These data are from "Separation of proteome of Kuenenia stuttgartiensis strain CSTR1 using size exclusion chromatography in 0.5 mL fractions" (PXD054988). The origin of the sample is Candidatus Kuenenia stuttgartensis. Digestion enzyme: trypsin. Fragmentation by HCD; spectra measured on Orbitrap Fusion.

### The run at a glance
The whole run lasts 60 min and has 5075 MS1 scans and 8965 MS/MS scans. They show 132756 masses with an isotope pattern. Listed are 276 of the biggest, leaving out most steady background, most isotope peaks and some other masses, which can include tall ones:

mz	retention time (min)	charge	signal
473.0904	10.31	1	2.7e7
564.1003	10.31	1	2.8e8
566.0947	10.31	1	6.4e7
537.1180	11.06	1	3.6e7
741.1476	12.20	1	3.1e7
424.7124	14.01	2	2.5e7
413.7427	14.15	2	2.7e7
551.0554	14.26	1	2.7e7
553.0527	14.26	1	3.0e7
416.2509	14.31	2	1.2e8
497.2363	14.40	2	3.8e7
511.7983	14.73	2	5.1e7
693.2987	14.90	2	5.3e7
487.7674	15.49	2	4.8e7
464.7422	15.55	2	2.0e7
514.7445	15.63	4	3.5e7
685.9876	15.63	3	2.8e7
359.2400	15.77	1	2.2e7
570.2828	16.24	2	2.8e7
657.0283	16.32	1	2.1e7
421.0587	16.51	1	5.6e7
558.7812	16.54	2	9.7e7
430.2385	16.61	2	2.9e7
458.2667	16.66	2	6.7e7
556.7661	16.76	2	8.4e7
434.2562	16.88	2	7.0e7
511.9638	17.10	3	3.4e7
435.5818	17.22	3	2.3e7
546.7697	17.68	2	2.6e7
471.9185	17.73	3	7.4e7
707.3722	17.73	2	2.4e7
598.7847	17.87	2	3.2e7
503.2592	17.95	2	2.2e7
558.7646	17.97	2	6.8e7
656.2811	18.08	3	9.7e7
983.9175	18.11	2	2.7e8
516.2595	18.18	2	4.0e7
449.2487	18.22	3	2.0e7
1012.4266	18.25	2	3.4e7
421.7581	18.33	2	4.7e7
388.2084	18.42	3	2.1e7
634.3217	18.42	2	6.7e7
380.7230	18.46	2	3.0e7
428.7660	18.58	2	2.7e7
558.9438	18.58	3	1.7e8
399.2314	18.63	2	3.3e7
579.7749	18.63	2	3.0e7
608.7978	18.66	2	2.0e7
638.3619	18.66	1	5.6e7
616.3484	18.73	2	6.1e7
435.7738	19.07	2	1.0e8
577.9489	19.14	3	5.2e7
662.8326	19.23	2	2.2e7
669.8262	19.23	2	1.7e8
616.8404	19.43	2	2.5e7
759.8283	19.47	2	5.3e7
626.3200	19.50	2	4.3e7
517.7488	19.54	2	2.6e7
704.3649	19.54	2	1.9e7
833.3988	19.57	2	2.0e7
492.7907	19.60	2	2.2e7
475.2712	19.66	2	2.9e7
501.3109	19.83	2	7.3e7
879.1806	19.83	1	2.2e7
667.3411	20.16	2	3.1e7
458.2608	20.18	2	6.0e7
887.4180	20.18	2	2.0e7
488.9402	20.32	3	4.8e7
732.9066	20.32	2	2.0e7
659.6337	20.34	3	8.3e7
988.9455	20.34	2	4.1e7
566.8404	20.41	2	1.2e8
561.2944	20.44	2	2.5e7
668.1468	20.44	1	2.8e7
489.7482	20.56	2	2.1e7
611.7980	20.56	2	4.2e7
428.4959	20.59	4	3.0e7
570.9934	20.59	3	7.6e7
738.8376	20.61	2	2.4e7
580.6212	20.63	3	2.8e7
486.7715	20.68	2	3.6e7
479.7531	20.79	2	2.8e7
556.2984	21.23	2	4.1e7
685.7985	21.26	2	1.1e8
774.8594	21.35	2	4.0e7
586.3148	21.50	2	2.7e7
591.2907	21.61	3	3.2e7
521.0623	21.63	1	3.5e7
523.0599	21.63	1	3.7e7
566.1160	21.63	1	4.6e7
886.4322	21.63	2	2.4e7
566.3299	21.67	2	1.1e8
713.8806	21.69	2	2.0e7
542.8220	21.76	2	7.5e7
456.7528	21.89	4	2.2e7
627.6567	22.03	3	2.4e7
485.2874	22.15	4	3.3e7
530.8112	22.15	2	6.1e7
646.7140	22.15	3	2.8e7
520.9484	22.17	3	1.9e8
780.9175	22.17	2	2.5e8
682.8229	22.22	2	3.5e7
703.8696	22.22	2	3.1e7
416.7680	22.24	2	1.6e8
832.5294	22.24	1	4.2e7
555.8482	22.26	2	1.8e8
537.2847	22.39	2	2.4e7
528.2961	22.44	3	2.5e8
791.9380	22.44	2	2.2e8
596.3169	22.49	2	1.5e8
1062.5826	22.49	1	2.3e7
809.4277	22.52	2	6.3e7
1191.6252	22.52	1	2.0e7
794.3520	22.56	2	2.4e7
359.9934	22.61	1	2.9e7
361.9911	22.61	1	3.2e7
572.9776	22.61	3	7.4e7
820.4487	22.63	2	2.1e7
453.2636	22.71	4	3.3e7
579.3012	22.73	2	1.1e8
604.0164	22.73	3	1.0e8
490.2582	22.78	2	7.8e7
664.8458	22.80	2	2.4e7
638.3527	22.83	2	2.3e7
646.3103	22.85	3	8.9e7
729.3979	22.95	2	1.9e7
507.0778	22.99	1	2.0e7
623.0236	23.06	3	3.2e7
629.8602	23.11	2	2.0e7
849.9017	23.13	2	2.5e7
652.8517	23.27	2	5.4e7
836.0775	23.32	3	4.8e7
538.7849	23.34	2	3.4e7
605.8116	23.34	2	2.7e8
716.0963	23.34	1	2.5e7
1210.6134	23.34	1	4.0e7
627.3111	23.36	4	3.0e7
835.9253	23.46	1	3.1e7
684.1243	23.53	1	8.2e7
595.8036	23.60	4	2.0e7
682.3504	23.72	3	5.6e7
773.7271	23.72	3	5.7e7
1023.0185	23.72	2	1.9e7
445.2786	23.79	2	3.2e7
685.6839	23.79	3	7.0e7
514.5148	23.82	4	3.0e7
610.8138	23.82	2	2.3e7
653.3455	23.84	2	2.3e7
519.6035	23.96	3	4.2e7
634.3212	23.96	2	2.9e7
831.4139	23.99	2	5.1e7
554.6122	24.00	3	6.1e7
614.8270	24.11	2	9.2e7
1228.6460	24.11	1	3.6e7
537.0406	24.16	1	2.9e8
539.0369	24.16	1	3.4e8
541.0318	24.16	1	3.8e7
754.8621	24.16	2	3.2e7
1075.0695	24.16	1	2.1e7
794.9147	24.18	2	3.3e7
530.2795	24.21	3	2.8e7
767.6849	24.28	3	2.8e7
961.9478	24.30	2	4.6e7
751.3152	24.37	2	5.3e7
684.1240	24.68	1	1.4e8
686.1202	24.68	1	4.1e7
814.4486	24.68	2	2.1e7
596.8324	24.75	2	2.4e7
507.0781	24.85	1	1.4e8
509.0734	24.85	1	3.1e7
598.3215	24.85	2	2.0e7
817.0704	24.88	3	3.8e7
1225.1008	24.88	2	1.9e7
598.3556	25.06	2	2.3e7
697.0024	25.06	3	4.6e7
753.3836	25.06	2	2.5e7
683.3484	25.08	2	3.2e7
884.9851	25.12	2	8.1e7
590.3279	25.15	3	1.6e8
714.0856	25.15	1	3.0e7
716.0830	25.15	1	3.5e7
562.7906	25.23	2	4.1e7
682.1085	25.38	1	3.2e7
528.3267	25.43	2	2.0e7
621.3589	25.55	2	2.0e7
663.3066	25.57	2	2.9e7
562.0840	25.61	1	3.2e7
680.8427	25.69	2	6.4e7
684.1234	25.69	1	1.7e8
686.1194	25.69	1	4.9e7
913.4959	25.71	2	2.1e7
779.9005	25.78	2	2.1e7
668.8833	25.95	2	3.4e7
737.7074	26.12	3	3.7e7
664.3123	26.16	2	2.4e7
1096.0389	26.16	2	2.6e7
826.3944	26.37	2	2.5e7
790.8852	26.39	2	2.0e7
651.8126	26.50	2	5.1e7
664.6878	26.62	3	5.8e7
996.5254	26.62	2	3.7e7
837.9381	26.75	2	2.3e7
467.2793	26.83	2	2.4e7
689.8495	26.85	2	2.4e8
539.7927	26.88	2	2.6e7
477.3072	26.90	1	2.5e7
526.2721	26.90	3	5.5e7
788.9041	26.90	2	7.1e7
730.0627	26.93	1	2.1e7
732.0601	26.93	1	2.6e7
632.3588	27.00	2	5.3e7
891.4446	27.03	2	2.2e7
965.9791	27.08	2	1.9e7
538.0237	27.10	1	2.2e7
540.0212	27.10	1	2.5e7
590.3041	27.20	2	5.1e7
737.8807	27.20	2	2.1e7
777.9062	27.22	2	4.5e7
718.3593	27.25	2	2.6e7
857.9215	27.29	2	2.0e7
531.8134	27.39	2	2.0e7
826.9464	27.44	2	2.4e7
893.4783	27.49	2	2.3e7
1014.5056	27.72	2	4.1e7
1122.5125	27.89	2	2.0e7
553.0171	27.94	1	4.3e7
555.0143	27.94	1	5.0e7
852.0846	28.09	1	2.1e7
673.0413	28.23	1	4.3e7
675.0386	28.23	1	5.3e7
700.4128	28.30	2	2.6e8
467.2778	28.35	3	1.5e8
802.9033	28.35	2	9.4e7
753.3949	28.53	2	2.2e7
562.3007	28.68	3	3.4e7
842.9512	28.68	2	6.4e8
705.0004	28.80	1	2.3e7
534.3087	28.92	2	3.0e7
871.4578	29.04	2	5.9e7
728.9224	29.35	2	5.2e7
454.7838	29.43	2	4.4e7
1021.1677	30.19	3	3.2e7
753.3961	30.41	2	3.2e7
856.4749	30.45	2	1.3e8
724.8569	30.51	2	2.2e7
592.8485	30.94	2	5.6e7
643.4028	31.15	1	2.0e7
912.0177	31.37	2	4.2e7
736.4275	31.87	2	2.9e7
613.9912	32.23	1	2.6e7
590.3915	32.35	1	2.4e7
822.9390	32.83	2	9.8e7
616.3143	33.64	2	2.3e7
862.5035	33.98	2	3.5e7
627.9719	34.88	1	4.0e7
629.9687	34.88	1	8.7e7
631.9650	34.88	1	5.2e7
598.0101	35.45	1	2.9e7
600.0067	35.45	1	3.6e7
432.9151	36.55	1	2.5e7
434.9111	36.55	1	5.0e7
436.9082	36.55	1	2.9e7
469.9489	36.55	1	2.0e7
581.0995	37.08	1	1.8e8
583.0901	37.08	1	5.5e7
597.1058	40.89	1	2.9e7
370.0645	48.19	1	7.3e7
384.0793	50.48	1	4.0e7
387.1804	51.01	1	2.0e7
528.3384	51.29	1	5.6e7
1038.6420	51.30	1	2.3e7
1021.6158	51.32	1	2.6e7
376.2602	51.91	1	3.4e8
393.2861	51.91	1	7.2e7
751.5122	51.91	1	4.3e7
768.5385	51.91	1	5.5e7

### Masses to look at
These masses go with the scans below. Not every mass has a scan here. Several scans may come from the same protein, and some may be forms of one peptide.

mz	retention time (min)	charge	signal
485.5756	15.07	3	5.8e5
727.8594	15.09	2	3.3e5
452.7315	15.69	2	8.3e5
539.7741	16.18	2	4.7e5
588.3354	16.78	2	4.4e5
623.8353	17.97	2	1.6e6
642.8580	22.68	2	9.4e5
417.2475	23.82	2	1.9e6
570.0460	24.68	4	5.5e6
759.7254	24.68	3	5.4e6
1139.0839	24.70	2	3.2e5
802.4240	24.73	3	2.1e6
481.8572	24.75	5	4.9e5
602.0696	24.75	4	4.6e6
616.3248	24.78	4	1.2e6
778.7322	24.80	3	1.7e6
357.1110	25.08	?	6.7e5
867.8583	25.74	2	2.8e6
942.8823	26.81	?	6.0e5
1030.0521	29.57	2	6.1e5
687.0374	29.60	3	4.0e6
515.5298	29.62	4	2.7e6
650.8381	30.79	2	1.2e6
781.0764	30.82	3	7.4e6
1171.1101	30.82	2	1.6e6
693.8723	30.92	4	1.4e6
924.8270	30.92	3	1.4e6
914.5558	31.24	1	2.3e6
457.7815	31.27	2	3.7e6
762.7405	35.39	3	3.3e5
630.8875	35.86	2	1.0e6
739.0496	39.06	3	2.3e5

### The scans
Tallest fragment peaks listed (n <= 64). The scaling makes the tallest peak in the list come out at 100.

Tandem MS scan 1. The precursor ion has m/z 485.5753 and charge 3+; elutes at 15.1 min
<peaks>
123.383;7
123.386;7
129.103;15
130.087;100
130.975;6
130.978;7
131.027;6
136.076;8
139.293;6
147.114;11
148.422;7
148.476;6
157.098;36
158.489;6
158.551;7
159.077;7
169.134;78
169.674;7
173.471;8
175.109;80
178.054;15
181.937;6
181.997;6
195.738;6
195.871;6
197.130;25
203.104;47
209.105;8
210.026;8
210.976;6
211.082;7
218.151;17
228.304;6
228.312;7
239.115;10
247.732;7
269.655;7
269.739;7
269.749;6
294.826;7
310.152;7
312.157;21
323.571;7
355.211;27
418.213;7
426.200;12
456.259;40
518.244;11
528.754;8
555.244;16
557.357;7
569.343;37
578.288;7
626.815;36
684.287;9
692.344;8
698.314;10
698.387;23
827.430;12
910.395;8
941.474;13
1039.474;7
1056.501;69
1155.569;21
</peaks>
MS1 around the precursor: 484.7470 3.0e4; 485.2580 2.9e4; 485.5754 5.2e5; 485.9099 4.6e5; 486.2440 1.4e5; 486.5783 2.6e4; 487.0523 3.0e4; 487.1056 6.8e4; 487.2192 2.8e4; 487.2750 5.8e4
Match: TTPVDNEELTHAK
Reliability: 99%
From: Putative mitochondrial processing peptidase (KsCSTR_03800, Q1PXU5, Kuenenia stuttgartiensis)
Peak assignments:
129.10 y1-H2O+
130.09 y1-NH3+
147.11 y1+
169.13 internal PV-CO
175.11 a2+
197.13 internal PV
203.10 b2+
209.11 internal HA
218.15 y2+
239.12 internal TH
310.15 internal THA
312.16 internal PVD
355.21 y3+
418.21 y11+++
426.20 internal PVDN
456.26 y4+
528.75 y9++
555.24 internal PVDNE
569.34 y5+
578.29 y10++
626.82 y11++
684.29 internal PVDNEE
698.39 y6+
827.43 y7+
941.47 y8+
1039.47 y9-NH3+
1056.50 y9+
1155.57 y10+

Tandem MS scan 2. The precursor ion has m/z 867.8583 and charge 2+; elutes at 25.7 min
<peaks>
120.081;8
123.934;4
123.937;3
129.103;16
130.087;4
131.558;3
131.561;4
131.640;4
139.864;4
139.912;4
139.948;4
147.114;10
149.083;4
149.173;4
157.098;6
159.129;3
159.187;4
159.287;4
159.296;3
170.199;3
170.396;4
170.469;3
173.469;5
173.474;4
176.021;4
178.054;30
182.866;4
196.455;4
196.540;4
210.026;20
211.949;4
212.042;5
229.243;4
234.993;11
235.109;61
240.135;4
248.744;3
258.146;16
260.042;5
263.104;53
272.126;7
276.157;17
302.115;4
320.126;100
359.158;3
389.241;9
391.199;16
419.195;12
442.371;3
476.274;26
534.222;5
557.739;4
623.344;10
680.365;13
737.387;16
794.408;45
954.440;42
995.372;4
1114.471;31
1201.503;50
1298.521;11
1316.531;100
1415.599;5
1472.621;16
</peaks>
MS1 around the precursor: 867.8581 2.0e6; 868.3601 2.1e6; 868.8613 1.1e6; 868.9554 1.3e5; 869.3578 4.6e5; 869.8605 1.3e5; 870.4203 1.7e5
Match: DFGVDSC[+57.0215]C[+57.0215]GGGFSIEK
Reliability: 99%
From: DUF1858 domain-containing protein (KsCSTR_08870, Q1PZ66, Kuenenia stuttgartiensis)
Peak assignments:
120.08 Imm-F
129.10 y1-H2O+
130.09 y1-NH3+
147.11 y1+
157.10 internal GV
235.11 a2+
258.15 y2-H2O+
263.10 b2+
272.13 internal GVD
276.16 y2+
302.12 b3-H2O+
320.13 b3+
359.16 internal GVDS
389.24 y3+
391.20 a4+
419.20 b4+
476.27 y4+
534.22 b5+
557.74 y10++
623.34 y5+
680.37 y6+
737.39 y7+
794.41 y8+
954.44 y9+
1114.47 y10+
1201.50 y11+
1298.52 y12-H2O+
1316.53 y12+
1415.60 y13+
1472.62 y14+

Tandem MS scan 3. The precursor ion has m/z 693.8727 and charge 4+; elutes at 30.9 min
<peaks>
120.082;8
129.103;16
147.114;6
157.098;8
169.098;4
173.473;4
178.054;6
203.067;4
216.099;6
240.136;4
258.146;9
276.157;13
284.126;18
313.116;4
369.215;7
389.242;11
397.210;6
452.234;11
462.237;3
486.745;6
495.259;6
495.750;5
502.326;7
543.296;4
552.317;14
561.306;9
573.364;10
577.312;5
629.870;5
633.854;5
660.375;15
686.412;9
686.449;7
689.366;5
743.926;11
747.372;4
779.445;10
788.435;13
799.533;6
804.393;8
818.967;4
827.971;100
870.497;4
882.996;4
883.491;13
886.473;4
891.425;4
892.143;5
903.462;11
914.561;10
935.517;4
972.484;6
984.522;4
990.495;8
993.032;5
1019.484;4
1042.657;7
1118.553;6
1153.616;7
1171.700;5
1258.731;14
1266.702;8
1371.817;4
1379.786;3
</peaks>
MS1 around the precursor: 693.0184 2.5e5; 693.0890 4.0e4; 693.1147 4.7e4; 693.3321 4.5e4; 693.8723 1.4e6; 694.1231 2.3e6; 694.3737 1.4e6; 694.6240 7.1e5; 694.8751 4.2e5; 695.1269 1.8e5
Match: VGFKEVQDSQPADISEKDLLALIEK
Reliability: 99%
From: Bifunctional protein FolD (folD, Q1Q648, Kuenenia stuttgartiensis)
Peak assignments:
120.08 Imm-F
129.10 a2+
147.11 y1+
157.10 b2+
169.10 internal PA
203.07 internal DS
216.10 internal SQ
258.15 y2-H2O+
276.16 y2+
284.13 internal PAD
389.24 y3+
397.21 internal PADI
452.23 b8++
462.24 internal GFKE
486.75 b9-H2O++
495.75 b9++
502.33 y4+
543.30 b5-H2O+
552.32 y15+++
561.31 b5+
573.36 y5+
629.87 y11++
660.38 b6+
686.41 y12++
686.45 y6+
743.93 y13++
779.45 y14++
788.44 b7+
799.53 y7+
818.97 y15-H2O++
827.97 y15++
883.00 y16-H2O++
883.49 y16-NH3++
903.46 b8+
914.56 y8+
935.52 y17++
972.48 b9-H2O+
984.52 y18-NH3++
990.50 b9+
993.03 y18++
1042.66 y9+
1118.55 b10+
1171.70 y10+
1258.73 y11+
1371.82 y12+

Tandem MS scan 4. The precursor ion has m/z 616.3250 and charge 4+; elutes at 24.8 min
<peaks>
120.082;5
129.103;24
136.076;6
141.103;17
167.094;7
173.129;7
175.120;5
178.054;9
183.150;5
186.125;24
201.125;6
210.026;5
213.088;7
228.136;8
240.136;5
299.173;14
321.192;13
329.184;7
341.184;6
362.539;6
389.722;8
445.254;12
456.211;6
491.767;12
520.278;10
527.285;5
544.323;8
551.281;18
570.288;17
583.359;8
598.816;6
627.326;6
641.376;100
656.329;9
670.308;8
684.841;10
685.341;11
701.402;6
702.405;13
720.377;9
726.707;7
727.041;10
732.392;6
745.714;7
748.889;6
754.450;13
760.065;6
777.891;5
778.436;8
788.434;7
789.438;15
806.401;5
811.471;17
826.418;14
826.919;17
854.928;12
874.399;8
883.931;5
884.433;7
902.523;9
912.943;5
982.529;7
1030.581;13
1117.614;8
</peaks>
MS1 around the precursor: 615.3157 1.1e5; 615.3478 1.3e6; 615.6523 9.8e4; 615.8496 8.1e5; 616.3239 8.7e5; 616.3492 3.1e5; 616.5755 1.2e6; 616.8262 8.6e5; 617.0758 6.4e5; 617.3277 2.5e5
Match: unknown

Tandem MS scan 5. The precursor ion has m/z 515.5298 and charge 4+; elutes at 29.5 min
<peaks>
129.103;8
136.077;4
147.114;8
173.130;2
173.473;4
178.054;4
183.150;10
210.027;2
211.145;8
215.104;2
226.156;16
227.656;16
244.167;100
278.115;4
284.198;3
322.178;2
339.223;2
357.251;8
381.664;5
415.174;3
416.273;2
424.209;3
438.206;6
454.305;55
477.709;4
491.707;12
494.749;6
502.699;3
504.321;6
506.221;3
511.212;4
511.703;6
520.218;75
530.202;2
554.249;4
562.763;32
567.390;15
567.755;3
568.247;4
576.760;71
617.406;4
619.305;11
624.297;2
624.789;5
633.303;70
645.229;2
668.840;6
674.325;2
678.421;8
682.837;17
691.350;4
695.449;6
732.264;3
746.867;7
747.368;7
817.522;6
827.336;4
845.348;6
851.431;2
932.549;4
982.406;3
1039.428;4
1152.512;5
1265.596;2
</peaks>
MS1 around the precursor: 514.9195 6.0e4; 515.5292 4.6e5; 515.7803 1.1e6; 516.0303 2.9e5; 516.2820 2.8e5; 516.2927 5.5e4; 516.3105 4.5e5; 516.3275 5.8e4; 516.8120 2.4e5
Match: YNHDDSIHGILVQLPLPK
Reliability: 99%
From: Bifunctional protein FolD (folD, Q1Q648, Kuenenia stuttgartiensis)
Peak assignments:
129.10 y1-H2O+
136.08 Imm-Y
147.11 y1+
183.15 internal LP-CO
211.15 internal LP
226.16 y2-H2O+
227.66 y4++
244.17 y2+
278.12 b2+
284.20 y5++
357.25 y3+
415.17 b3+
454.31 y4+
491.71 b8++
511.21 b9-H2O++
511.70 b9-NH3++
520.22 b9++
530.20 b4+
567.39 y5+
567.76 b10-H2O++
568.25 b10-NH3++
576.76 b10++
624.30 b11-H2O++
624.79 b11-NH3++
633.30 b11++
645.23 b5+
674.33 b12-NH3++
678.42 y6-NH3+
682.84 b12++
695.45 y6+
732.26 b6+
746.87 b13++
747.37 b13++ M+1
827.34 b7-H2O+
845.35 b7+
982.41 b8+
1039.43 b9+
1152.51 b10+
1265.60 b11+

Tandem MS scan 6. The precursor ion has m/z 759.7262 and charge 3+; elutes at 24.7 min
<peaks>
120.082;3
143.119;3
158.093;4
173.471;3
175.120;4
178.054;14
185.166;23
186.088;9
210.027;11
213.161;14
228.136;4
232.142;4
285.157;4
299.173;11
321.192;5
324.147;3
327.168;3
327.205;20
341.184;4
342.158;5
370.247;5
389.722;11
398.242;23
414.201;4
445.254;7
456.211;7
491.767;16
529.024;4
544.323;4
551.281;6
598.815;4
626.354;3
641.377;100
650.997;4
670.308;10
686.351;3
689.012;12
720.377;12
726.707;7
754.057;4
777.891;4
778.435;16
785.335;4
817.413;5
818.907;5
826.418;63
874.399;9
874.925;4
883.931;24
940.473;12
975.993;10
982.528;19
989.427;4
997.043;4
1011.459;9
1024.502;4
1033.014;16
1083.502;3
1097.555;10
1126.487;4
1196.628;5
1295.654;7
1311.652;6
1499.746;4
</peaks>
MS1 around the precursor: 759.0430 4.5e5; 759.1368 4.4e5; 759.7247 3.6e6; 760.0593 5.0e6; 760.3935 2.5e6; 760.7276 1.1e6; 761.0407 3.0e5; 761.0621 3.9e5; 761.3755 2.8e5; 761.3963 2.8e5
Match: VLNAIDPDKDVDGFHPVNVGR
Reliability: 99%
From: Bifunctional protein FolD (folD, Q1Q648, Kuenenia stuttgartiensis)
Peak assignments:
120.08 Imm-F
158.09 y1-NH3+
175.12 y1+
185.17 a2+
186.09 internal NA
213.16 b2+
228.14 internal LN
232.14 y2+
299.17 internal LNA
321.19 y6++
327.21 b3+
341.18 internal PDK
342.16 internal GFH
370.25 a4+
389.72 y7++
398.24 b4+
414.20 internal NAID
445.25 y4+
456.21 internal DPDK
491.77 y9++
544.32 y5+
598.82 y11++
626.35 b6+
641.38 y6+
651.00 y18+++
670.31 internal PDKDVD
689.01 y19+++
720.38 y13++
726.71 y20+++
754.06 precursor-NH3+++
777.89 y14++
778.44 y7+
817.41 y15-H2O++
818.91 b15++
826.42 y15++
874.93 y16-H2O++
883.93 y16++
940.47 y17++
975.99 y18++
982.53 y9+
1024.50 y19-NH3++
1033.01 y19++
1097.56 y10+
1196.63 y11+
1295.65 b12+
1311.65 y12+
1499.75 b14+

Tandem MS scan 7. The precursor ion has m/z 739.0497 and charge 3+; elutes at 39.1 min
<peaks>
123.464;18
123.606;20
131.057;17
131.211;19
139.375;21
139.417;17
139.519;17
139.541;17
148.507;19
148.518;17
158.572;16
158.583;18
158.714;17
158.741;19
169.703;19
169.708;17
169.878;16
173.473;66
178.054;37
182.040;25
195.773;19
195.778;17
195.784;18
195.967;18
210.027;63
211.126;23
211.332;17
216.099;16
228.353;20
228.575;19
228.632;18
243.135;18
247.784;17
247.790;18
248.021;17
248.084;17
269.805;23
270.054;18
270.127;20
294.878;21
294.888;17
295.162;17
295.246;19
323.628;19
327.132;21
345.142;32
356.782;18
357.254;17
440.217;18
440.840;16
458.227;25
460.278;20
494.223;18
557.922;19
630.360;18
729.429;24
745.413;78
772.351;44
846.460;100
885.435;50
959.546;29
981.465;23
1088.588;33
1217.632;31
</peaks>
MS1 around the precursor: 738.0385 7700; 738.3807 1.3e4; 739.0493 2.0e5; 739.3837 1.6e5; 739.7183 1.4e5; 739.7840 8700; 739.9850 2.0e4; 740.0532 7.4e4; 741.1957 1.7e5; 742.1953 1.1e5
Match: [+57.0215]-GTEIGEQILEEITGEVAEIK
Reliability: 75%
From: Bifunctional protein FolD (folD, Q1Q648, Kuenenia stuttgartiensis), if the peptide is right
Peak assignments:
216.10 b2+
327.13 b3-H2O+
345.14 b3+
440.22 b4-H2O+
458.23 b4+
460.28 y4+
745.41 y7+
772.35 b7+
846.46 y8+
885.44 b8+
959.55 y9+
1088.59 y10+
1217.63 y11+

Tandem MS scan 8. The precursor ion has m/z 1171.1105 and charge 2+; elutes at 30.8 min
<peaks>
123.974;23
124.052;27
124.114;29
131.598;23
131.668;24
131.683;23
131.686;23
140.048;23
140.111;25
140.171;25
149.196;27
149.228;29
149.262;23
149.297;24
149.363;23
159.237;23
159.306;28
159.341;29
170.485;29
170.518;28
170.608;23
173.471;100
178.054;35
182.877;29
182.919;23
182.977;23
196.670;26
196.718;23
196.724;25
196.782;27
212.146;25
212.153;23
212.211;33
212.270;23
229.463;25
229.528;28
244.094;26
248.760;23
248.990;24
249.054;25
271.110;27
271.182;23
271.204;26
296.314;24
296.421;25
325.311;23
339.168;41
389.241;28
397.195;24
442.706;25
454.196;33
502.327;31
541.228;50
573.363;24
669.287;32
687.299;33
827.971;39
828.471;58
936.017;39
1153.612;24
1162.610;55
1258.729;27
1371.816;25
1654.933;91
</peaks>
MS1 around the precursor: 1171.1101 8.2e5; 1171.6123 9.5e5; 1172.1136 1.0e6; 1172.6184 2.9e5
Relative to scan 3, this peptide measures about 431.26 Da lighter. Shared peaks include that scan's y3+, y4+, y5+, y11+, y12+ and y15++. Moved by the same mass: that scan's b10+ to 687.30 (b6+ here).
Match: EVQDSQPADISEKDLLALIEK
Reliability: 90%
From: Bifunctional protein FolD (folD, Q1Q648, Kuenenia stuttgartiensis)
Peak assignments:
339.17 b3-H2O+
389.24 y3+
454.20 b4-H2O+
502.33 y4+
541.23 b5-H2O+
573.36 y5+
669.29 b6-H2O+
687.30 b6+
827.97 y15++
828.47 y15++ M+1
1162.61 precursor-NH3++
1258.73 y11+
1371.82 y12+
1654.93 y15+

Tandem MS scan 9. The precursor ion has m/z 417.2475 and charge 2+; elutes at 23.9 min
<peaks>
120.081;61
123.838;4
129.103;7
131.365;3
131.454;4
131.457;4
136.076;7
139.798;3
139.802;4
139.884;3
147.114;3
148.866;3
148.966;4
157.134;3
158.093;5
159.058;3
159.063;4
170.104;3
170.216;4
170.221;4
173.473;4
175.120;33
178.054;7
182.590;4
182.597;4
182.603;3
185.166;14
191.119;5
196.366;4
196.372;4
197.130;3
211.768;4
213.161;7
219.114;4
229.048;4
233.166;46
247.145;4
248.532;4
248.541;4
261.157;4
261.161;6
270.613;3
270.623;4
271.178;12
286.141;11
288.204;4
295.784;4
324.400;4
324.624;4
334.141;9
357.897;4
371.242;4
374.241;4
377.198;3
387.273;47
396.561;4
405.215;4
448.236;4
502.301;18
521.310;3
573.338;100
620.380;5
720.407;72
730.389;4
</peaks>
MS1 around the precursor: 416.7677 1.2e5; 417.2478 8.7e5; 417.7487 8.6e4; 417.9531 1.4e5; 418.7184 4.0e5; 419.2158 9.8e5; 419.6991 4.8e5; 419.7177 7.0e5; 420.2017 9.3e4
Match: IFADVLR
Reliability: 99%
From: Putative mitochondrial processing peptidase (KsCSTR_03800, Q1PXU5, Kuenenia stuttgartiensis)
Peak assignments:
120.08 Imm-F
158.09 y1-NH3+
175.12 y1+
185.17 internal VL-CO
191.12 internal FA-CO
213.16 internal VL
219.11 internal FA
233.17 a2+
261.16 b2+
271.18 y2-NH3+
286.14 internal ADV
288.20 y2+
334.14 internal FAD
387.27 y3+
502.30 y4+
573.34 y5+
720.41 y6+

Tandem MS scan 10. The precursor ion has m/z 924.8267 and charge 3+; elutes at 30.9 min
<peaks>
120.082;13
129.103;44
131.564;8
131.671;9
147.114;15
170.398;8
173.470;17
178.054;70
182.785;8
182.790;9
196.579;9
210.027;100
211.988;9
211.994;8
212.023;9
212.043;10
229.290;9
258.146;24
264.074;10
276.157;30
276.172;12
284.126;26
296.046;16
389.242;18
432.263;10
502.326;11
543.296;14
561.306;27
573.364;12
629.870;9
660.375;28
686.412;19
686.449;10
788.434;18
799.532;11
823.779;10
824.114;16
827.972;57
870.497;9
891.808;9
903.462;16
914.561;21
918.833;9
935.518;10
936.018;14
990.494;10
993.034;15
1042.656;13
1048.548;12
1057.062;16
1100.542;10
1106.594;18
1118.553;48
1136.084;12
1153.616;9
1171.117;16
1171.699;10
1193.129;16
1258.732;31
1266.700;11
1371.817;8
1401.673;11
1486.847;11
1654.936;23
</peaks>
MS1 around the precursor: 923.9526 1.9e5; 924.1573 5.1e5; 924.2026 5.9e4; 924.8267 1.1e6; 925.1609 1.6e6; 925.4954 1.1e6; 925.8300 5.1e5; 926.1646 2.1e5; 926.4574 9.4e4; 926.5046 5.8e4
The same neutral mass as scan 3, in a different charge state and at about the same time. Shared peaks include that scan's y10+, y11+, y11++, y12+, y12++, y15++, y17++ and y18++.
Match: VGFKEVQDSQPADISEKDLLALIEK
Reliability: 99%
From: Bifunctional protein FolD (folD, Q1Q648, Kuenenia stuttgartiensis)
Peak assignments:
120.08 Imm-F
129.10 a2+
147.11 y1+
258.15 y2-H2O+
276.16 y2+
276.17 a3+
284.13 internal PAD
389.24 y3+
432.26 b4+
502.33 y4+
543.30 b5-H2O+
561.31 b5+
573.36 y5+
629.87 y11++
660.38 b6+
686.41 y12++
686.45 y6+
788.43 b7+
799.53 y7+
823.78 y22+++
824.11 y22+++ M+1
827.97 y15++
891.81 y24+++
903.46 b8+
914.56 y8+
918.83 precursor-H2O+++
935.52 y17++
936.02 y17++ M+1
990.49 b9+
993.03 y18++
1042.66 y9+
1048.55 y19-NH3++
1057.06 y19++
1100.54 b10-H2O+
1106.59 y20++
1118.55 b10+
1136.08 b21++
1171.12 y21++
1171.70 y10+
1258.73 y11+
1371.82 y12+
1401.67 b13+
1486.85 y13+
1654.94 y15+

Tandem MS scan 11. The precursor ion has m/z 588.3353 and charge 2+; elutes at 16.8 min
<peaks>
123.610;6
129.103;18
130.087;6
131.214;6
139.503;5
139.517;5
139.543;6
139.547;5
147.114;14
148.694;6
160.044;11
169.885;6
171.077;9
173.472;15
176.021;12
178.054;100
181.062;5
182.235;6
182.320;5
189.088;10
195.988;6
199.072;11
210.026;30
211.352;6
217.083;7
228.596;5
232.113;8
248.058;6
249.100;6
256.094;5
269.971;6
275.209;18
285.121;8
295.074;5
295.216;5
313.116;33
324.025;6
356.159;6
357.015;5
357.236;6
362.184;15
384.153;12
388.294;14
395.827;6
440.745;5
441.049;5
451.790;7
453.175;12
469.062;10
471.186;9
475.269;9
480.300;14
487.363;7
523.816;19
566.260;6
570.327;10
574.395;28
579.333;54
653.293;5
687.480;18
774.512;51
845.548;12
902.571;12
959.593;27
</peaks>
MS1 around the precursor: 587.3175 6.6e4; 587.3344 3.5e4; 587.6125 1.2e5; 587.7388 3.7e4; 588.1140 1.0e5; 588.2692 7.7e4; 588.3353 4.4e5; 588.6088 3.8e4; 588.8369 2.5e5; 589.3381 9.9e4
Match: ESGGASLSVLKK
Reliability: 99%
From: Putative mitochondrial processing peptidase (KsCSTR_03800, Q1PXU5, Kuenenia stuttgartiensis)
Peak assignments:
129.10 y1-H2O+
130.09 y1-NH3+
147.11 y1+
189.09 a2+
199.07 b2-H2O+
217.08 b2+
256.09 b3-H2O+
275.21 y2+
313.12 b4-H2O+
384.15 b5-H2O+
388.29 y3+
451.79 y9++
471.19 b6-H2O+
480.30 y10++
487.36 y4+
523.82 y11++
574.40 y5+
579.33 precursor-H2O++
687.48 y6+
774.51 y7+
845.55 y8+
902.57 y9+
959.59 y10+

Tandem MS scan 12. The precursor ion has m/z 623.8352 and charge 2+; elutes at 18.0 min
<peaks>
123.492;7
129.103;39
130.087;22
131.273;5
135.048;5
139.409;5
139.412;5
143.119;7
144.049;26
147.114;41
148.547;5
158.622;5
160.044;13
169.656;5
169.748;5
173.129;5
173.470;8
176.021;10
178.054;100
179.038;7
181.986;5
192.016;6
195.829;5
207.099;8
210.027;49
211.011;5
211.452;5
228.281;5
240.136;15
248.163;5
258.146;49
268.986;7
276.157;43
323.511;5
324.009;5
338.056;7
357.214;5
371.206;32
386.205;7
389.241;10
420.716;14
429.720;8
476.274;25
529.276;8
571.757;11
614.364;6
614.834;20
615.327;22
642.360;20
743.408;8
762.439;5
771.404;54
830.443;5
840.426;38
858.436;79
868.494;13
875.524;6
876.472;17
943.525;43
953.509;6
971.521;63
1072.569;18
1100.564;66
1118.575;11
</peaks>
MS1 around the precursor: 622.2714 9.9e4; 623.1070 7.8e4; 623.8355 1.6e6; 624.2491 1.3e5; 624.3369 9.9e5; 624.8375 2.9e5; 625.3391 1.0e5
Match: RVDGTLESIEK
Reliability: 99%
From: Putative mitochondrial processing peptidase (KsCSTR_03800, Q1PXU5, Kuenenia stuttgartiensis)
Peak assignments:
129.10 y1-H2O+
130.09 y1-NH3+
147.11 y1+
258.15 y2-H2O+
276.16 y2+
371.21 b3+
386.21 b7++
389.24 y3+
420.72 b8-H2O++
429.72 b8++
476.27 y4+
529.28 b5+
614.36 a6+
614.83 precursor-H2O++
615.33 precursor-NH3++
642.36 b6+
743.41 a7+
771.40 b7+
830.44 a8+
840.43 b8-H2O+
858.44 b8+
876.47 y8+
943.53 a9+
953.51 b9-H2O+
971.52 b9+
1072.57 a10+
1100.56 b10+

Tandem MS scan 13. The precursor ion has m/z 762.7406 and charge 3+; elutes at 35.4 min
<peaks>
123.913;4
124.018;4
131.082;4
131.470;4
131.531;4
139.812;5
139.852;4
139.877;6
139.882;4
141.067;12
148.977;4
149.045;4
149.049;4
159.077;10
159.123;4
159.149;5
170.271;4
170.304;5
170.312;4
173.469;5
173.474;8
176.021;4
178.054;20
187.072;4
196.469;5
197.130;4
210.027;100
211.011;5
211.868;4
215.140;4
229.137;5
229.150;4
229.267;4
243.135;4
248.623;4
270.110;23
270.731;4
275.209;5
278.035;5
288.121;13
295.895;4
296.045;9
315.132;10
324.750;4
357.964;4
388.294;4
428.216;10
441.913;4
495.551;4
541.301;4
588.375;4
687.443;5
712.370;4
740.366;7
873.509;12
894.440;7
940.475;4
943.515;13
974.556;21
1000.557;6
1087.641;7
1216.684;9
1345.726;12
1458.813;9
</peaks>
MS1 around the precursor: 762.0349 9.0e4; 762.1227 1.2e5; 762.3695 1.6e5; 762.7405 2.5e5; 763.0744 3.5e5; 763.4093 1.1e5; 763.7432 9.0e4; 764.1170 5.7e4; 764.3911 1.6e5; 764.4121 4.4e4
Match: GTEIGEQILEEITGEVAEIKK
Reliability: 99%
From: Bifunctional protein FolD (folD, Q1Q648, Kuenenia stuttgartiensis)
Peak assignments:
131.08 a2+
141.07 b2-H2O+
159.08 b2+
270.11 b3-H2O+
275.21 y2+
288.12 b3+
315.13 internal GEQ
388.29 y3+
428.22 internal IGEQ
588.38 y5+
687.44 y6+
873.51 y8+
943.52 y17++
974.56 y9+
1087.64 y10+
1216.68 y11+
1345.73 y12+
1458.81 y13+

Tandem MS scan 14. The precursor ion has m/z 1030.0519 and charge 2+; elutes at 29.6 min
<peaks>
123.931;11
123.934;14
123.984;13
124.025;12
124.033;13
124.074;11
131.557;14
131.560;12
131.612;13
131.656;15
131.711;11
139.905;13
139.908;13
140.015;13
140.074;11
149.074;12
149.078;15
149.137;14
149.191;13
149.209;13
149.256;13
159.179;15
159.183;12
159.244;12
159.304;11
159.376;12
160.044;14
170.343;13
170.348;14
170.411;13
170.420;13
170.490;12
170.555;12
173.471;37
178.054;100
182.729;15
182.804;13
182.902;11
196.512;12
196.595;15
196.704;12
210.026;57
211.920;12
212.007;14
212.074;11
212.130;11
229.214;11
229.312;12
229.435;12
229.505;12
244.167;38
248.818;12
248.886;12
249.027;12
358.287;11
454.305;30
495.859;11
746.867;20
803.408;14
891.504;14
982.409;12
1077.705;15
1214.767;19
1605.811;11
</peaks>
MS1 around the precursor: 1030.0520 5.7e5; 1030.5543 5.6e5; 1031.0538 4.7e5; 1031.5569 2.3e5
Same neutral mass as scan 5, in a different charge state and at about the same time. Shared peaks include scan 5's b8+, b13++, y2+ and y4+.
Match: YNHDDSIHGILVQLPLPK
Reliability: 90%
From: Bifunctional protein FolD (folD, Q1Q648, Kuenenia stuttgartiensis)
Peak assignments:
244.17 y2+
454.31 y4+
746.87 b13++
803.41 b14++
891.50 y16++
982.41 b8+
1077.71 y10+
1214.77 y11+
1605.81 b14+

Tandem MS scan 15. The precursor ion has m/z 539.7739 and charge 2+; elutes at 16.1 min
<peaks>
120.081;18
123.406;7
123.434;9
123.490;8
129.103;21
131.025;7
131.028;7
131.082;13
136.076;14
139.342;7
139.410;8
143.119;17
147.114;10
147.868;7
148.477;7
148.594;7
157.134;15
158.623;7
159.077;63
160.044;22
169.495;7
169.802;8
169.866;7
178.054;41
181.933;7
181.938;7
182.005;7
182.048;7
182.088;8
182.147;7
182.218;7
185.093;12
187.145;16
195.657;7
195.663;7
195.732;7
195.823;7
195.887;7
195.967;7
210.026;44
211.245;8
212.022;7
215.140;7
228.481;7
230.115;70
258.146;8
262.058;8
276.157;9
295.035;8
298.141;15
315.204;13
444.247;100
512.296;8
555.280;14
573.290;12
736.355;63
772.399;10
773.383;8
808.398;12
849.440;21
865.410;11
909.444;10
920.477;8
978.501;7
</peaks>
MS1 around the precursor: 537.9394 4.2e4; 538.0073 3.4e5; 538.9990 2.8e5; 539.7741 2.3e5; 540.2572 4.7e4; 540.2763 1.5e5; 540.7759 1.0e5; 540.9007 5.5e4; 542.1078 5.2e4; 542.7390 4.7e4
Match: TGAIYEPAEK
Reliability: 99%
From: Putative mitochondrial processing peptidase (KsCSTR_03800, Q1PXU5, Kuenenia stuttgartiensis)
Peak assignments:
129.10 y1-H2O+
131.08 a2+
136.08 Imm-Y
147.11 y1+
159.08 b2+
230.12 b3+
258.15 y2-H2O+
276.16 y2+
298.14 internal EPA
444.25 y4+
555.28 y5-H2O+
573.29 y5+
736.36 y6+
849.44 y7+
920.48 y8+

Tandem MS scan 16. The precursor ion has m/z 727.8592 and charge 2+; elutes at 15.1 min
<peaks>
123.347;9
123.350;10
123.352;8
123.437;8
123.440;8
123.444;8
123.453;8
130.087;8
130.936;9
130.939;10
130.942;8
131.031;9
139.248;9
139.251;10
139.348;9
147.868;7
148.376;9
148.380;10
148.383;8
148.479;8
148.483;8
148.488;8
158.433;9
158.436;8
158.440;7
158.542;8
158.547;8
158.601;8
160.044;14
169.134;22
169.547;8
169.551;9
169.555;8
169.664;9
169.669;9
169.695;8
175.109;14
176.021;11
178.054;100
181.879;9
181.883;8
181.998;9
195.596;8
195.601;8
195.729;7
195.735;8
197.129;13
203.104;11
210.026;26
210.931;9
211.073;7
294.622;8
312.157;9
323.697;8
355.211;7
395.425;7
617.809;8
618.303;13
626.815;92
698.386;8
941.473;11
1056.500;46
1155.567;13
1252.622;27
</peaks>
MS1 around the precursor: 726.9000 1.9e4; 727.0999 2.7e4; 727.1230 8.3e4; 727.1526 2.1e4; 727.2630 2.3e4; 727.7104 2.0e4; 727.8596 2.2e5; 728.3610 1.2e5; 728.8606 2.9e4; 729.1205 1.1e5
Same neutral mass as scan 1, at another charge and at about the same time. Shared peaks include scan 1's b2+, y3+, y6+, y8+, y9+, y10+ and y11++.
Match: TTPVDNEELTHAK
Reliability: 99%
From: Putative mitochondrial processing peptidase (KsCSTR_03800, Q1PXU5, Kuenenia stuttgartiensis)
Peak assignments:
130.09 y1-NH3+
175.11 a2+
203.10 b2+
312.16 internal PVD
355.21 y3+
617.81 y11-H2O++
618.30 y11-NH3++
626.82 y11++
698.39 y6+
941.47 y8+
1056.50 y9+
1155.57 y10+
1252.62 y11+

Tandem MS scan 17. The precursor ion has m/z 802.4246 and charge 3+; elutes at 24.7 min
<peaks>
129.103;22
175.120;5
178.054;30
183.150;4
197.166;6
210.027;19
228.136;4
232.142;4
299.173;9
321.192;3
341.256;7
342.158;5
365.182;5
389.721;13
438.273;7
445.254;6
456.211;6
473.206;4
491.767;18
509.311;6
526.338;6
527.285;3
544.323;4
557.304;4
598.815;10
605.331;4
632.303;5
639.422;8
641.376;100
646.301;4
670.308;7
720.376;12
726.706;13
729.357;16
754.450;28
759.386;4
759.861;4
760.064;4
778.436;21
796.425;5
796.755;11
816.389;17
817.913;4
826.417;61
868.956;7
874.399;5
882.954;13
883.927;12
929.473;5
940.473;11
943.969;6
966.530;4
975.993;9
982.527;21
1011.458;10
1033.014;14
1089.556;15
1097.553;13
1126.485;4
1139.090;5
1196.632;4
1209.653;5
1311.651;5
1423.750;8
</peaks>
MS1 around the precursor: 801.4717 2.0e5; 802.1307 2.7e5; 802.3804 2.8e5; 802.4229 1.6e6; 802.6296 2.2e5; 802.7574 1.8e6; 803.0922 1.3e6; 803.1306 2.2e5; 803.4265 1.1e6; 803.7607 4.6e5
Against scan 6, this peptide measures about 128.10 Da heavier. Shared peaks include scan 6's y12+, y13++, y15++, y16++, y17++, y18++, y19++ and y20+++. Moved by the same mass, divided by the ion's charge: that scan's b2+ to 341.26 (b3+ here), b4+ to 526.34 (b5+ here), b6+ to 754.45 (b7+ here), b12+ to 1423.75 (b13+ here), b15++ to 882.95 (b16++ here).
Match: KVLNAIDPDKDVDGFHPVNVGR
Reliability: 99%
From: Bifunctional protein FolD (folD, Q1Q648, Kuenenia stuttgartiensis)
Peak assignments:
175.12 y1+
228.14 internal LN
232.14 y2+
299.17 internal LNA
321.19 y6++
341.26 b3+
342.16 internal GFH
389.72 y7++
438.27 b4-NH3+
445.25 y4+
456.21 internal DPDK
491.77 y9++
509.31 b5-NH3+
526.34 b5+
544.32 y5+
598.82 y11++
605.33 b11++
639.42 b6+
641.38 y6+
670.31 internal PDKDVD
720.38 y13++
726.71 y20+++
754.45 b7+
778.44 y7+
796.43 precursor-H2O+++
796.76 precursor-NH3+++
826.42 y15++
882.95 b16++
883.93 y16++
940.47 y17++
966.53 b9+
975.99 y18++
982.53 y9+
1033.01 y19++
1089.56 y20++
1097.55 y10+
1139.09 y21++
1196.63 y11+
1209.65 b11+
1311.65 y12+
1423.75 b13+

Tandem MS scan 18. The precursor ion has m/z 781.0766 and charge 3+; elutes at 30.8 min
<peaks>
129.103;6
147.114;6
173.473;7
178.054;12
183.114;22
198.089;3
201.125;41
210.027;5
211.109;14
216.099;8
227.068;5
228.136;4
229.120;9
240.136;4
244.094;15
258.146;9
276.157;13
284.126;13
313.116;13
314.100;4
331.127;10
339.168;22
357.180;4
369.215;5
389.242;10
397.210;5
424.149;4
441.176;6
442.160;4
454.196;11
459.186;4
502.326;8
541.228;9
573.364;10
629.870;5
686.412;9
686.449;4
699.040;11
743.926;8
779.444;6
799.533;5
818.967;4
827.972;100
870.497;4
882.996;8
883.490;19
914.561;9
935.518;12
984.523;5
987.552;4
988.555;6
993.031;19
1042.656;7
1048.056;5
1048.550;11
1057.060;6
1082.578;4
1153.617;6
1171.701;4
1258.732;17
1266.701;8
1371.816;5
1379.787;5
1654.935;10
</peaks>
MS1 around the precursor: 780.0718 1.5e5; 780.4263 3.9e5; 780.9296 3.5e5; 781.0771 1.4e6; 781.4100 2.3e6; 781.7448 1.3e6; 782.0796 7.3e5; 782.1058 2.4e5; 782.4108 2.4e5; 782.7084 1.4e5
Same neutral mass as scan 8, in a different charge state and at about the same time. Shared peaks include that scan's y3+, y4+, y5+, y11+, y12+, y15+ and y15++.
Match: EVQDSQPADISEKDLLALIEK
Reliability: 99%
From: Bifunctional protein FolD (folD, Q1Q648, Kuenenia stuttgartiensis)
Peak assignments:
129.10 y1-H2O+
147.11 y1+
198.09 internal SQ-H2O
201.13 a2+
211.11 b2-H2O+
216.10 internal SQ
228.14 internal VQ
229.12 b2+
244.09 internal QD
258.15 y2-H2O+
276.16 y2+
284.13 internal PAD
313.12 internal QDS-H2O
331.13 internal QDS
339.17 b3-H2O+
357.18 b3+
389.24 y3+
397.21 internal PADI
454.20 b4-H2O+
459.19 internal QDSQ
502.33 y4+
541.23 b5-H2O+
573.36 y5+
629.87 y11++
686.41 y12++
686.45 y6+
743.93 y13++
779.44 y14++
799.53 y7+
818.97 y15-H2O++
827.97 y15++
883.00 y16-H2O++
883.49 y16-NH3++
914.56 y8+
935.52 y17++
984.52 y18-NH3++
993.03 y18++
1042.66 y9+
1048.06 y19-H2O++
1048.55 y19-NH3++
1057.06 y19++
1171.70 y10+
1258.73 y11+
1371.82 y12+
1654.94 y15+

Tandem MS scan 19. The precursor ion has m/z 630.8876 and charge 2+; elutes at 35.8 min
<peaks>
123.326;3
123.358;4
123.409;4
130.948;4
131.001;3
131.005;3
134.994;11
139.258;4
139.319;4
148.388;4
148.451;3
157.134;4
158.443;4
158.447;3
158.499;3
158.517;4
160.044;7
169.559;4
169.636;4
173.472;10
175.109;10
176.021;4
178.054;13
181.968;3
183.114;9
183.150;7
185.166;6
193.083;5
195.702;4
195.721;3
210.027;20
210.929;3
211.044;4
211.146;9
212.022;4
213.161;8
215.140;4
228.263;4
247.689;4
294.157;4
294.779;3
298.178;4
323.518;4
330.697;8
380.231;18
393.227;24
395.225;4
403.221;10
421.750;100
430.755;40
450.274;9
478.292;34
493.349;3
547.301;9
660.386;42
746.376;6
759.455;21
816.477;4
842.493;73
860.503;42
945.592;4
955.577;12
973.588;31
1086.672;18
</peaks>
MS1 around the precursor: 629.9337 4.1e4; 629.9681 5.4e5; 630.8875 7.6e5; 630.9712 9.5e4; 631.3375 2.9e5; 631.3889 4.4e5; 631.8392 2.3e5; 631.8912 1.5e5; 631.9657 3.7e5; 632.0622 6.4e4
Match: HGVVPGLVTILVG
Reliability: 99%
From: Bifunctional protein FolD (folD, Q1Q648, Kuenenia stuttgartiensis)
Peak assignments:
175.11 y2+
185.17 internal LV-CO
213.16 internal LV
215.14 internal TI
294.16 b3+
330.70 b7++
380.23 b8++
393.23 b4+
421.75 b9-H2O++
430.76 b9++
478.29 b10-H2O++
547.30 b6+
660.39 b7+
759.46 b8+
842.49 b9-H2O+
860.50 b9+
945.59 a10+
955.58 b10-H2O+
973.59 b10+
1086.67 b11+

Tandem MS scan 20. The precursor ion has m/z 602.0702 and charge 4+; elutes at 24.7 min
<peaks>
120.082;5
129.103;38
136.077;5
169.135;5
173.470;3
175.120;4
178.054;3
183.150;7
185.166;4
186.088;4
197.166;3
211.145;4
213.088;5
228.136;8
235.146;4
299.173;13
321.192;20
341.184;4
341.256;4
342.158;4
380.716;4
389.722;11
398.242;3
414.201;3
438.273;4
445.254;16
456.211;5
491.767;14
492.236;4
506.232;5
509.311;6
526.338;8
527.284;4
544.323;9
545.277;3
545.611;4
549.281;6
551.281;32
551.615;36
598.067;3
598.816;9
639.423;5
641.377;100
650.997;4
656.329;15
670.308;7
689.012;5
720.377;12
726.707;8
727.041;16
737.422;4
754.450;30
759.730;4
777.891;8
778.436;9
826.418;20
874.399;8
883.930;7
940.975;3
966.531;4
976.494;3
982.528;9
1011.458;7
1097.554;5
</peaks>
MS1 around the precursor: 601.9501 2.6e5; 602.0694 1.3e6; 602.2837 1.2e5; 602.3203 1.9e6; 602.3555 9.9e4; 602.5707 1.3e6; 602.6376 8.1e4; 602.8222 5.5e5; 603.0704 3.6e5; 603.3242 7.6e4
The same neutral mass as scan 17, in a different charge state and at about the same time. The peaks in common include scan 17's y9+, y9++, y10+, y11++, y13++, y15++, y16++ and y20+++.
Match: KVLNAIDPDKDVDGFHPVNVGR
Reliability: 99%
From: Bifunctional protein FolD (folD, Q1Q648, Kuenenia stuttgartiensis)
Peak assignments:
120.08 Imm-F
175.12 y1+
186.09 internal NA
211.15 b2-NH3+
213.09 internal DP
228.14 internal LN
299.17 internal LNA
321.19 y6++
341.18 internal PDK
341.26 b3+
342.16 internal GFH
389.72 y7++
398.24 internal VLNA
414.20 internal NAID
438.27 b4-NH3+
445.25 y4+
456.21 internal DPDK
491.77 y9++
509.31 b5-NH3+
526.34 b5+
544.32 y5+
549.28 y10++
551.28 y15+++
551.62 y15+++ M+1
598.82 y11++
639.42 b6+
641.38 y6+
651.00 y18+++
656.33 y12++
670.31 internal PDKDVD
689.01 y19+++
720.38 y13++
726.71 y20+++
727.04 y20+++ M+1
737.42 b7-NH3+
754.45 b7+
759.73 y21+++
777.89 y14++
778.44 y7+
826.42 y15++
883.93 y16++
966.53 b9+
982.53 y9+
1097.55 y10+

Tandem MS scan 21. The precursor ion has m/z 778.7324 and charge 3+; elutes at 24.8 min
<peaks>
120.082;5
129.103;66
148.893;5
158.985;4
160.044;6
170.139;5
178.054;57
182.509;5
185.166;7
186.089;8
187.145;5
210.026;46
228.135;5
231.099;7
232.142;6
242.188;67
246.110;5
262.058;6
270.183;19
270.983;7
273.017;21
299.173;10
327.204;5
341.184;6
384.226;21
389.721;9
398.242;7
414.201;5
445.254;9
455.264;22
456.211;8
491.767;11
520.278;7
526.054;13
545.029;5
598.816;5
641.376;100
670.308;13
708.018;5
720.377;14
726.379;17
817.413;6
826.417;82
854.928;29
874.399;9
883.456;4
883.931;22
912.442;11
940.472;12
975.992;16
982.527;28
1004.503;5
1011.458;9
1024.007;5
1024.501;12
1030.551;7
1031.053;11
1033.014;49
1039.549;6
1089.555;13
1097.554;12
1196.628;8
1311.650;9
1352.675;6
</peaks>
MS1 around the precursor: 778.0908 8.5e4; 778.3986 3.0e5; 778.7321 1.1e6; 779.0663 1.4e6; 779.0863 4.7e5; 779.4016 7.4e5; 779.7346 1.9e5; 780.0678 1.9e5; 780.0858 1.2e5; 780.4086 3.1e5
Compared with scan 6, the neutral mass is about 57.02 Da heavier. Shared peaks include that scan's y11++, y12+, y13++, y15++, y16++, y17++, y18++ and y19++. Moved by the same mass: scan 6's b2+ to 270.18, b3+ to 384.23, b4+ to 455.26, b12+ to 1352.68.
Match: [+57.0215]-VLNAIDPDKDVDGFHPVNVGR
Reliability: 75%
From: Bifunctional protein FolD (folD, Q1Q648, Kuenenia stuttgartiensis), if the peptide is right
Peak assignments:
120.08 Imm-F
129.10 a1+
186.09 internal NA
228.14 internal LN
232.14 y2+
242.19 a2+
270.18 b2+
299.17 internal LNA
341.18 internal PDK
384.23 b3+
389.72 y7++
414.20 internal NAID
445.25 y4+
455.26 b4+
456.21 internal DPDK
491.77 y9++
598.82 y11++
641.38 y6+
670.31 internal PDKDVD
720.38 y13++
817.41 y15-H2O++
826.42 y15++
883.93 y16++
940.47 y17++
975.99 y18++
982.53 y9+
1024.01 y19-H2O++
1024.50 y19-NH3++
1033.01 y19++
1089.56 y20++
1097.55 y10+
1196.63 y11+
1311.65 y12+
1352.68 b12+

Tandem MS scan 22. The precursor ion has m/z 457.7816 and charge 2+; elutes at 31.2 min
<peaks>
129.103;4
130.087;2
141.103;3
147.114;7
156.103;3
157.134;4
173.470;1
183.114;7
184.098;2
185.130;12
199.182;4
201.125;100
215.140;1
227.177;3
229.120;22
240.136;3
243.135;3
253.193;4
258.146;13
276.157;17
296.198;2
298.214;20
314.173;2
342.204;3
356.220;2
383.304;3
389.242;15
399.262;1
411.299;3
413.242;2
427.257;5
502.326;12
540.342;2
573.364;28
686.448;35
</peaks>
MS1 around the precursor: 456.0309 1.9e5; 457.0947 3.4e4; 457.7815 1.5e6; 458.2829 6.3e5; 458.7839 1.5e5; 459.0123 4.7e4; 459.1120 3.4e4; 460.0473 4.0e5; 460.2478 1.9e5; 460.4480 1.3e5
Against scan 8, the neutral mass is about 1426.66 Da lighter. Shared peaks include that scan's y3+, y4+ and y5+.
Match: DLLALIEK
Reliability: 99%
From: Bifunctional protein FolD (folD, Q1Q648, Kuenenia stuttgartiensis)
Peak assignments:
129.10 y1-H2O+
130.09 y1-NH3+
147.11 y1+
157.13 internal LA-CO
185.13 internal LA
199.18 internal LL-CO
201.13 a2+
215.14 internal IE-CO
227.18 internal LL
229.12 b2+
243.14 internal IE
258.15 y2-H2O+
276.16 y2+
298.21 internal LLA
342.20 b3+
356.22 internal LIE
389.24 y3+
411.30 internal LLAL
413.24 b4+
427.26 internal ALIE
502.33 y4+
573.36 y5+
686.45 y6+

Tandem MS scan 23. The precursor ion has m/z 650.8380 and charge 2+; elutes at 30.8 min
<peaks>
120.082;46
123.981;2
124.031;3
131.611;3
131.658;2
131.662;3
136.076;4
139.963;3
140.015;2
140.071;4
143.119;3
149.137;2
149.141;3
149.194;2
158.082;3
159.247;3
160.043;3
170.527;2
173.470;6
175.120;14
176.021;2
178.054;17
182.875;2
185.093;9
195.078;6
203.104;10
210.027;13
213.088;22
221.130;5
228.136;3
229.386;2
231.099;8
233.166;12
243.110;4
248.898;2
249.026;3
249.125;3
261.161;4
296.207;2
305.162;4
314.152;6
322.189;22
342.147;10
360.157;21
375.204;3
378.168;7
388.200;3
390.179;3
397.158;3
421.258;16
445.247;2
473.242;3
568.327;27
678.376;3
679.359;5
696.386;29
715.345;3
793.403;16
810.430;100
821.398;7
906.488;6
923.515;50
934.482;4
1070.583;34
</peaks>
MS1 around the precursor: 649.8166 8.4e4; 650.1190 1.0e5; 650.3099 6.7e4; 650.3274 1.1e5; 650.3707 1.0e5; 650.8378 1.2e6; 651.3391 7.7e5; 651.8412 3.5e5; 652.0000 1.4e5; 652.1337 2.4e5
Match: ETFLNQFVFR
Reliability: 99%
From: Putative mitochondrial processing peptidase (KsCSTR_03800, Q1PXU5, Kuenenia stuttgartiensis)
Peak assignments:
120.08 Imm-F
175.12 y1+
203.10 a2+
213.09 b2-H2O+
221.13 internal TF-CO
228.14 internal LN
231.10 b2+
233.17 internal FL-CO
243.11 internal NQ
249.13 internal TF
261.16 internal FL
305.16 y2-NH3+
322.19 y2+
360.16 b3-H2O+
375.20 internal FLN
378.17 b3+
390.18 internal NQF
421.26 y3+
473.24 b4-H2O+
568.33 y4+
679.36 y5-NH3+
696.39 y5+
715.35 b6-H2O+
793.40 y6-NH3+
810.43 y6+
906.49 y7-NH3+
923.52 y7+
1070.58 y8+

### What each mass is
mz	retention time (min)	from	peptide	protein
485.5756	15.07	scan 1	TTPVDNEELTHAK	Putative mitochondrial processing peptidase (Q1PXU5)
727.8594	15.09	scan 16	TTPVDNEELTHAK	Putative mitochondrial processing peptidase (Q1PXU5)
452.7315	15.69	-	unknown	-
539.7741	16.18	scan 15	TGAIYEPAEK	Putative mitochondrial processing peptidase (Q1PXU5)
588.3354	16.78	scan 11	ESGGASLSVLKK	Putative mitochondrial processing peptidase (Q1PXU5)
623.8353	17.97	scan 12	RVDGTLESIEK	Putative mitochondrial processing peptidase (Q1PXU5)
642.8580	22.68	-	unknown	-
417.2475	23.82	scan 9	IFADVLR	Putative mitochondrial processing peptidase (Q1PXU5)
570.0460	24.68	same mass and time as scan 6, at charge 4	VLNAIDPDKDVDGFHPVNVGR	folD
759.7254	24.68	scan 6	VLNAIDPDKDVDGFHPVNVGR	folD
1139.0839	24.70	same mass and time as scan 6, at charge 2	VLNAIDPDKDVDGFHPVNVGR	folD
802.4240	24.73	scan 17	KVLNAIDPDKDVDGFHPVNVGR	folD
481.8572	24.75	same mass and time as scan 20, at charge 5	KVLNAIDPDKDVDGFHPVNVGR	folD
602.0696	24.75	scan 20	KVLNAIDPDKDVDGFHPVNVGR	folD
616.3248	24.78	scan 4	unknown	-
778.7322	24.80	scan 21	[+57.0215]-VLNAIDPDKDVDGFHPVNVGR (uncertain)	folD, if the peptide is right
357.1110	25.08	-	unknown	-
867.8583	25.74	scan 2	DFGVDSC[+57.0215]C[+57.0215]GGGFSIEK	DUF1858 domain-containing protein (Q1PZ66)
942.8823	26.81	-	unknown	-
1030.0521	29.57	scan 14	YNHDDSIHGILVQLPLPK	folD
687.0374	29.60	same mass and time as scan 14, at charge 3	YNHDDSIHGILVQLPLPK	folD
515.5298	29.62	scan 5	YNHDDSIHGILVQLPLPK	folD
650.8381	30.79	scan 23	ETFLNQFVFR	Putative mitochondrial processing peptidase (Q1PXU5)
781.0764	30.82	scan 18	EVQDSQPADISEKDLLALIEK	folD
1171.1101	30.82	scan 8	EVQDSQPADISEKDLLALIEK	folD
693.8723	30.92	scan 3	VGFKEVQDSQPADISEKDLLALIEK	folD
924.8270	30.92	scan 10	VGFKEVQDSQPADISEKDLLALIEK	folD
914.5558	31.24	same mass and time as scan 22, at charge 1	DLLALIEK	folD
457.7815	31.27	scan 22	DLLALIEK	folD
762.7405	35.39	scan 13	GTEIGEQILEEITGEVAEIKK	folD
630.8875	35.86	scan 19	HGVVPGLVTILVG	folD
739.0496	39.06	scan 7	[+57.0215]-GTEIGEQILEEITGEVAEIK (uncertain)	folD, if the peptide is right

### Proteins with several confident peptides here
- Scans 1, 9, 11, 12, 15, 16 and 23: 6 peptides of Putative mitochondrial processing peptidase (KsCSTR_03800, Q1PXU5, Kuenenia stuttgartiensis). These scans cover residues 96-105, 147-158, 166-172, 221-231 and 394-416 of its 495 residues.
- Scans 3, 5, 6, 8, 10, 13, 14, 17, 18, 19, 20 and 22: 8 peptides of Bifunctional protein FolD (folD, Q1Q648, Kuenenia stuttgartiensis). These scans cover residues 8-28, 30-42, 61-103 and 109-130 of its 303 residues. Scans 7 and 21 may belong here too.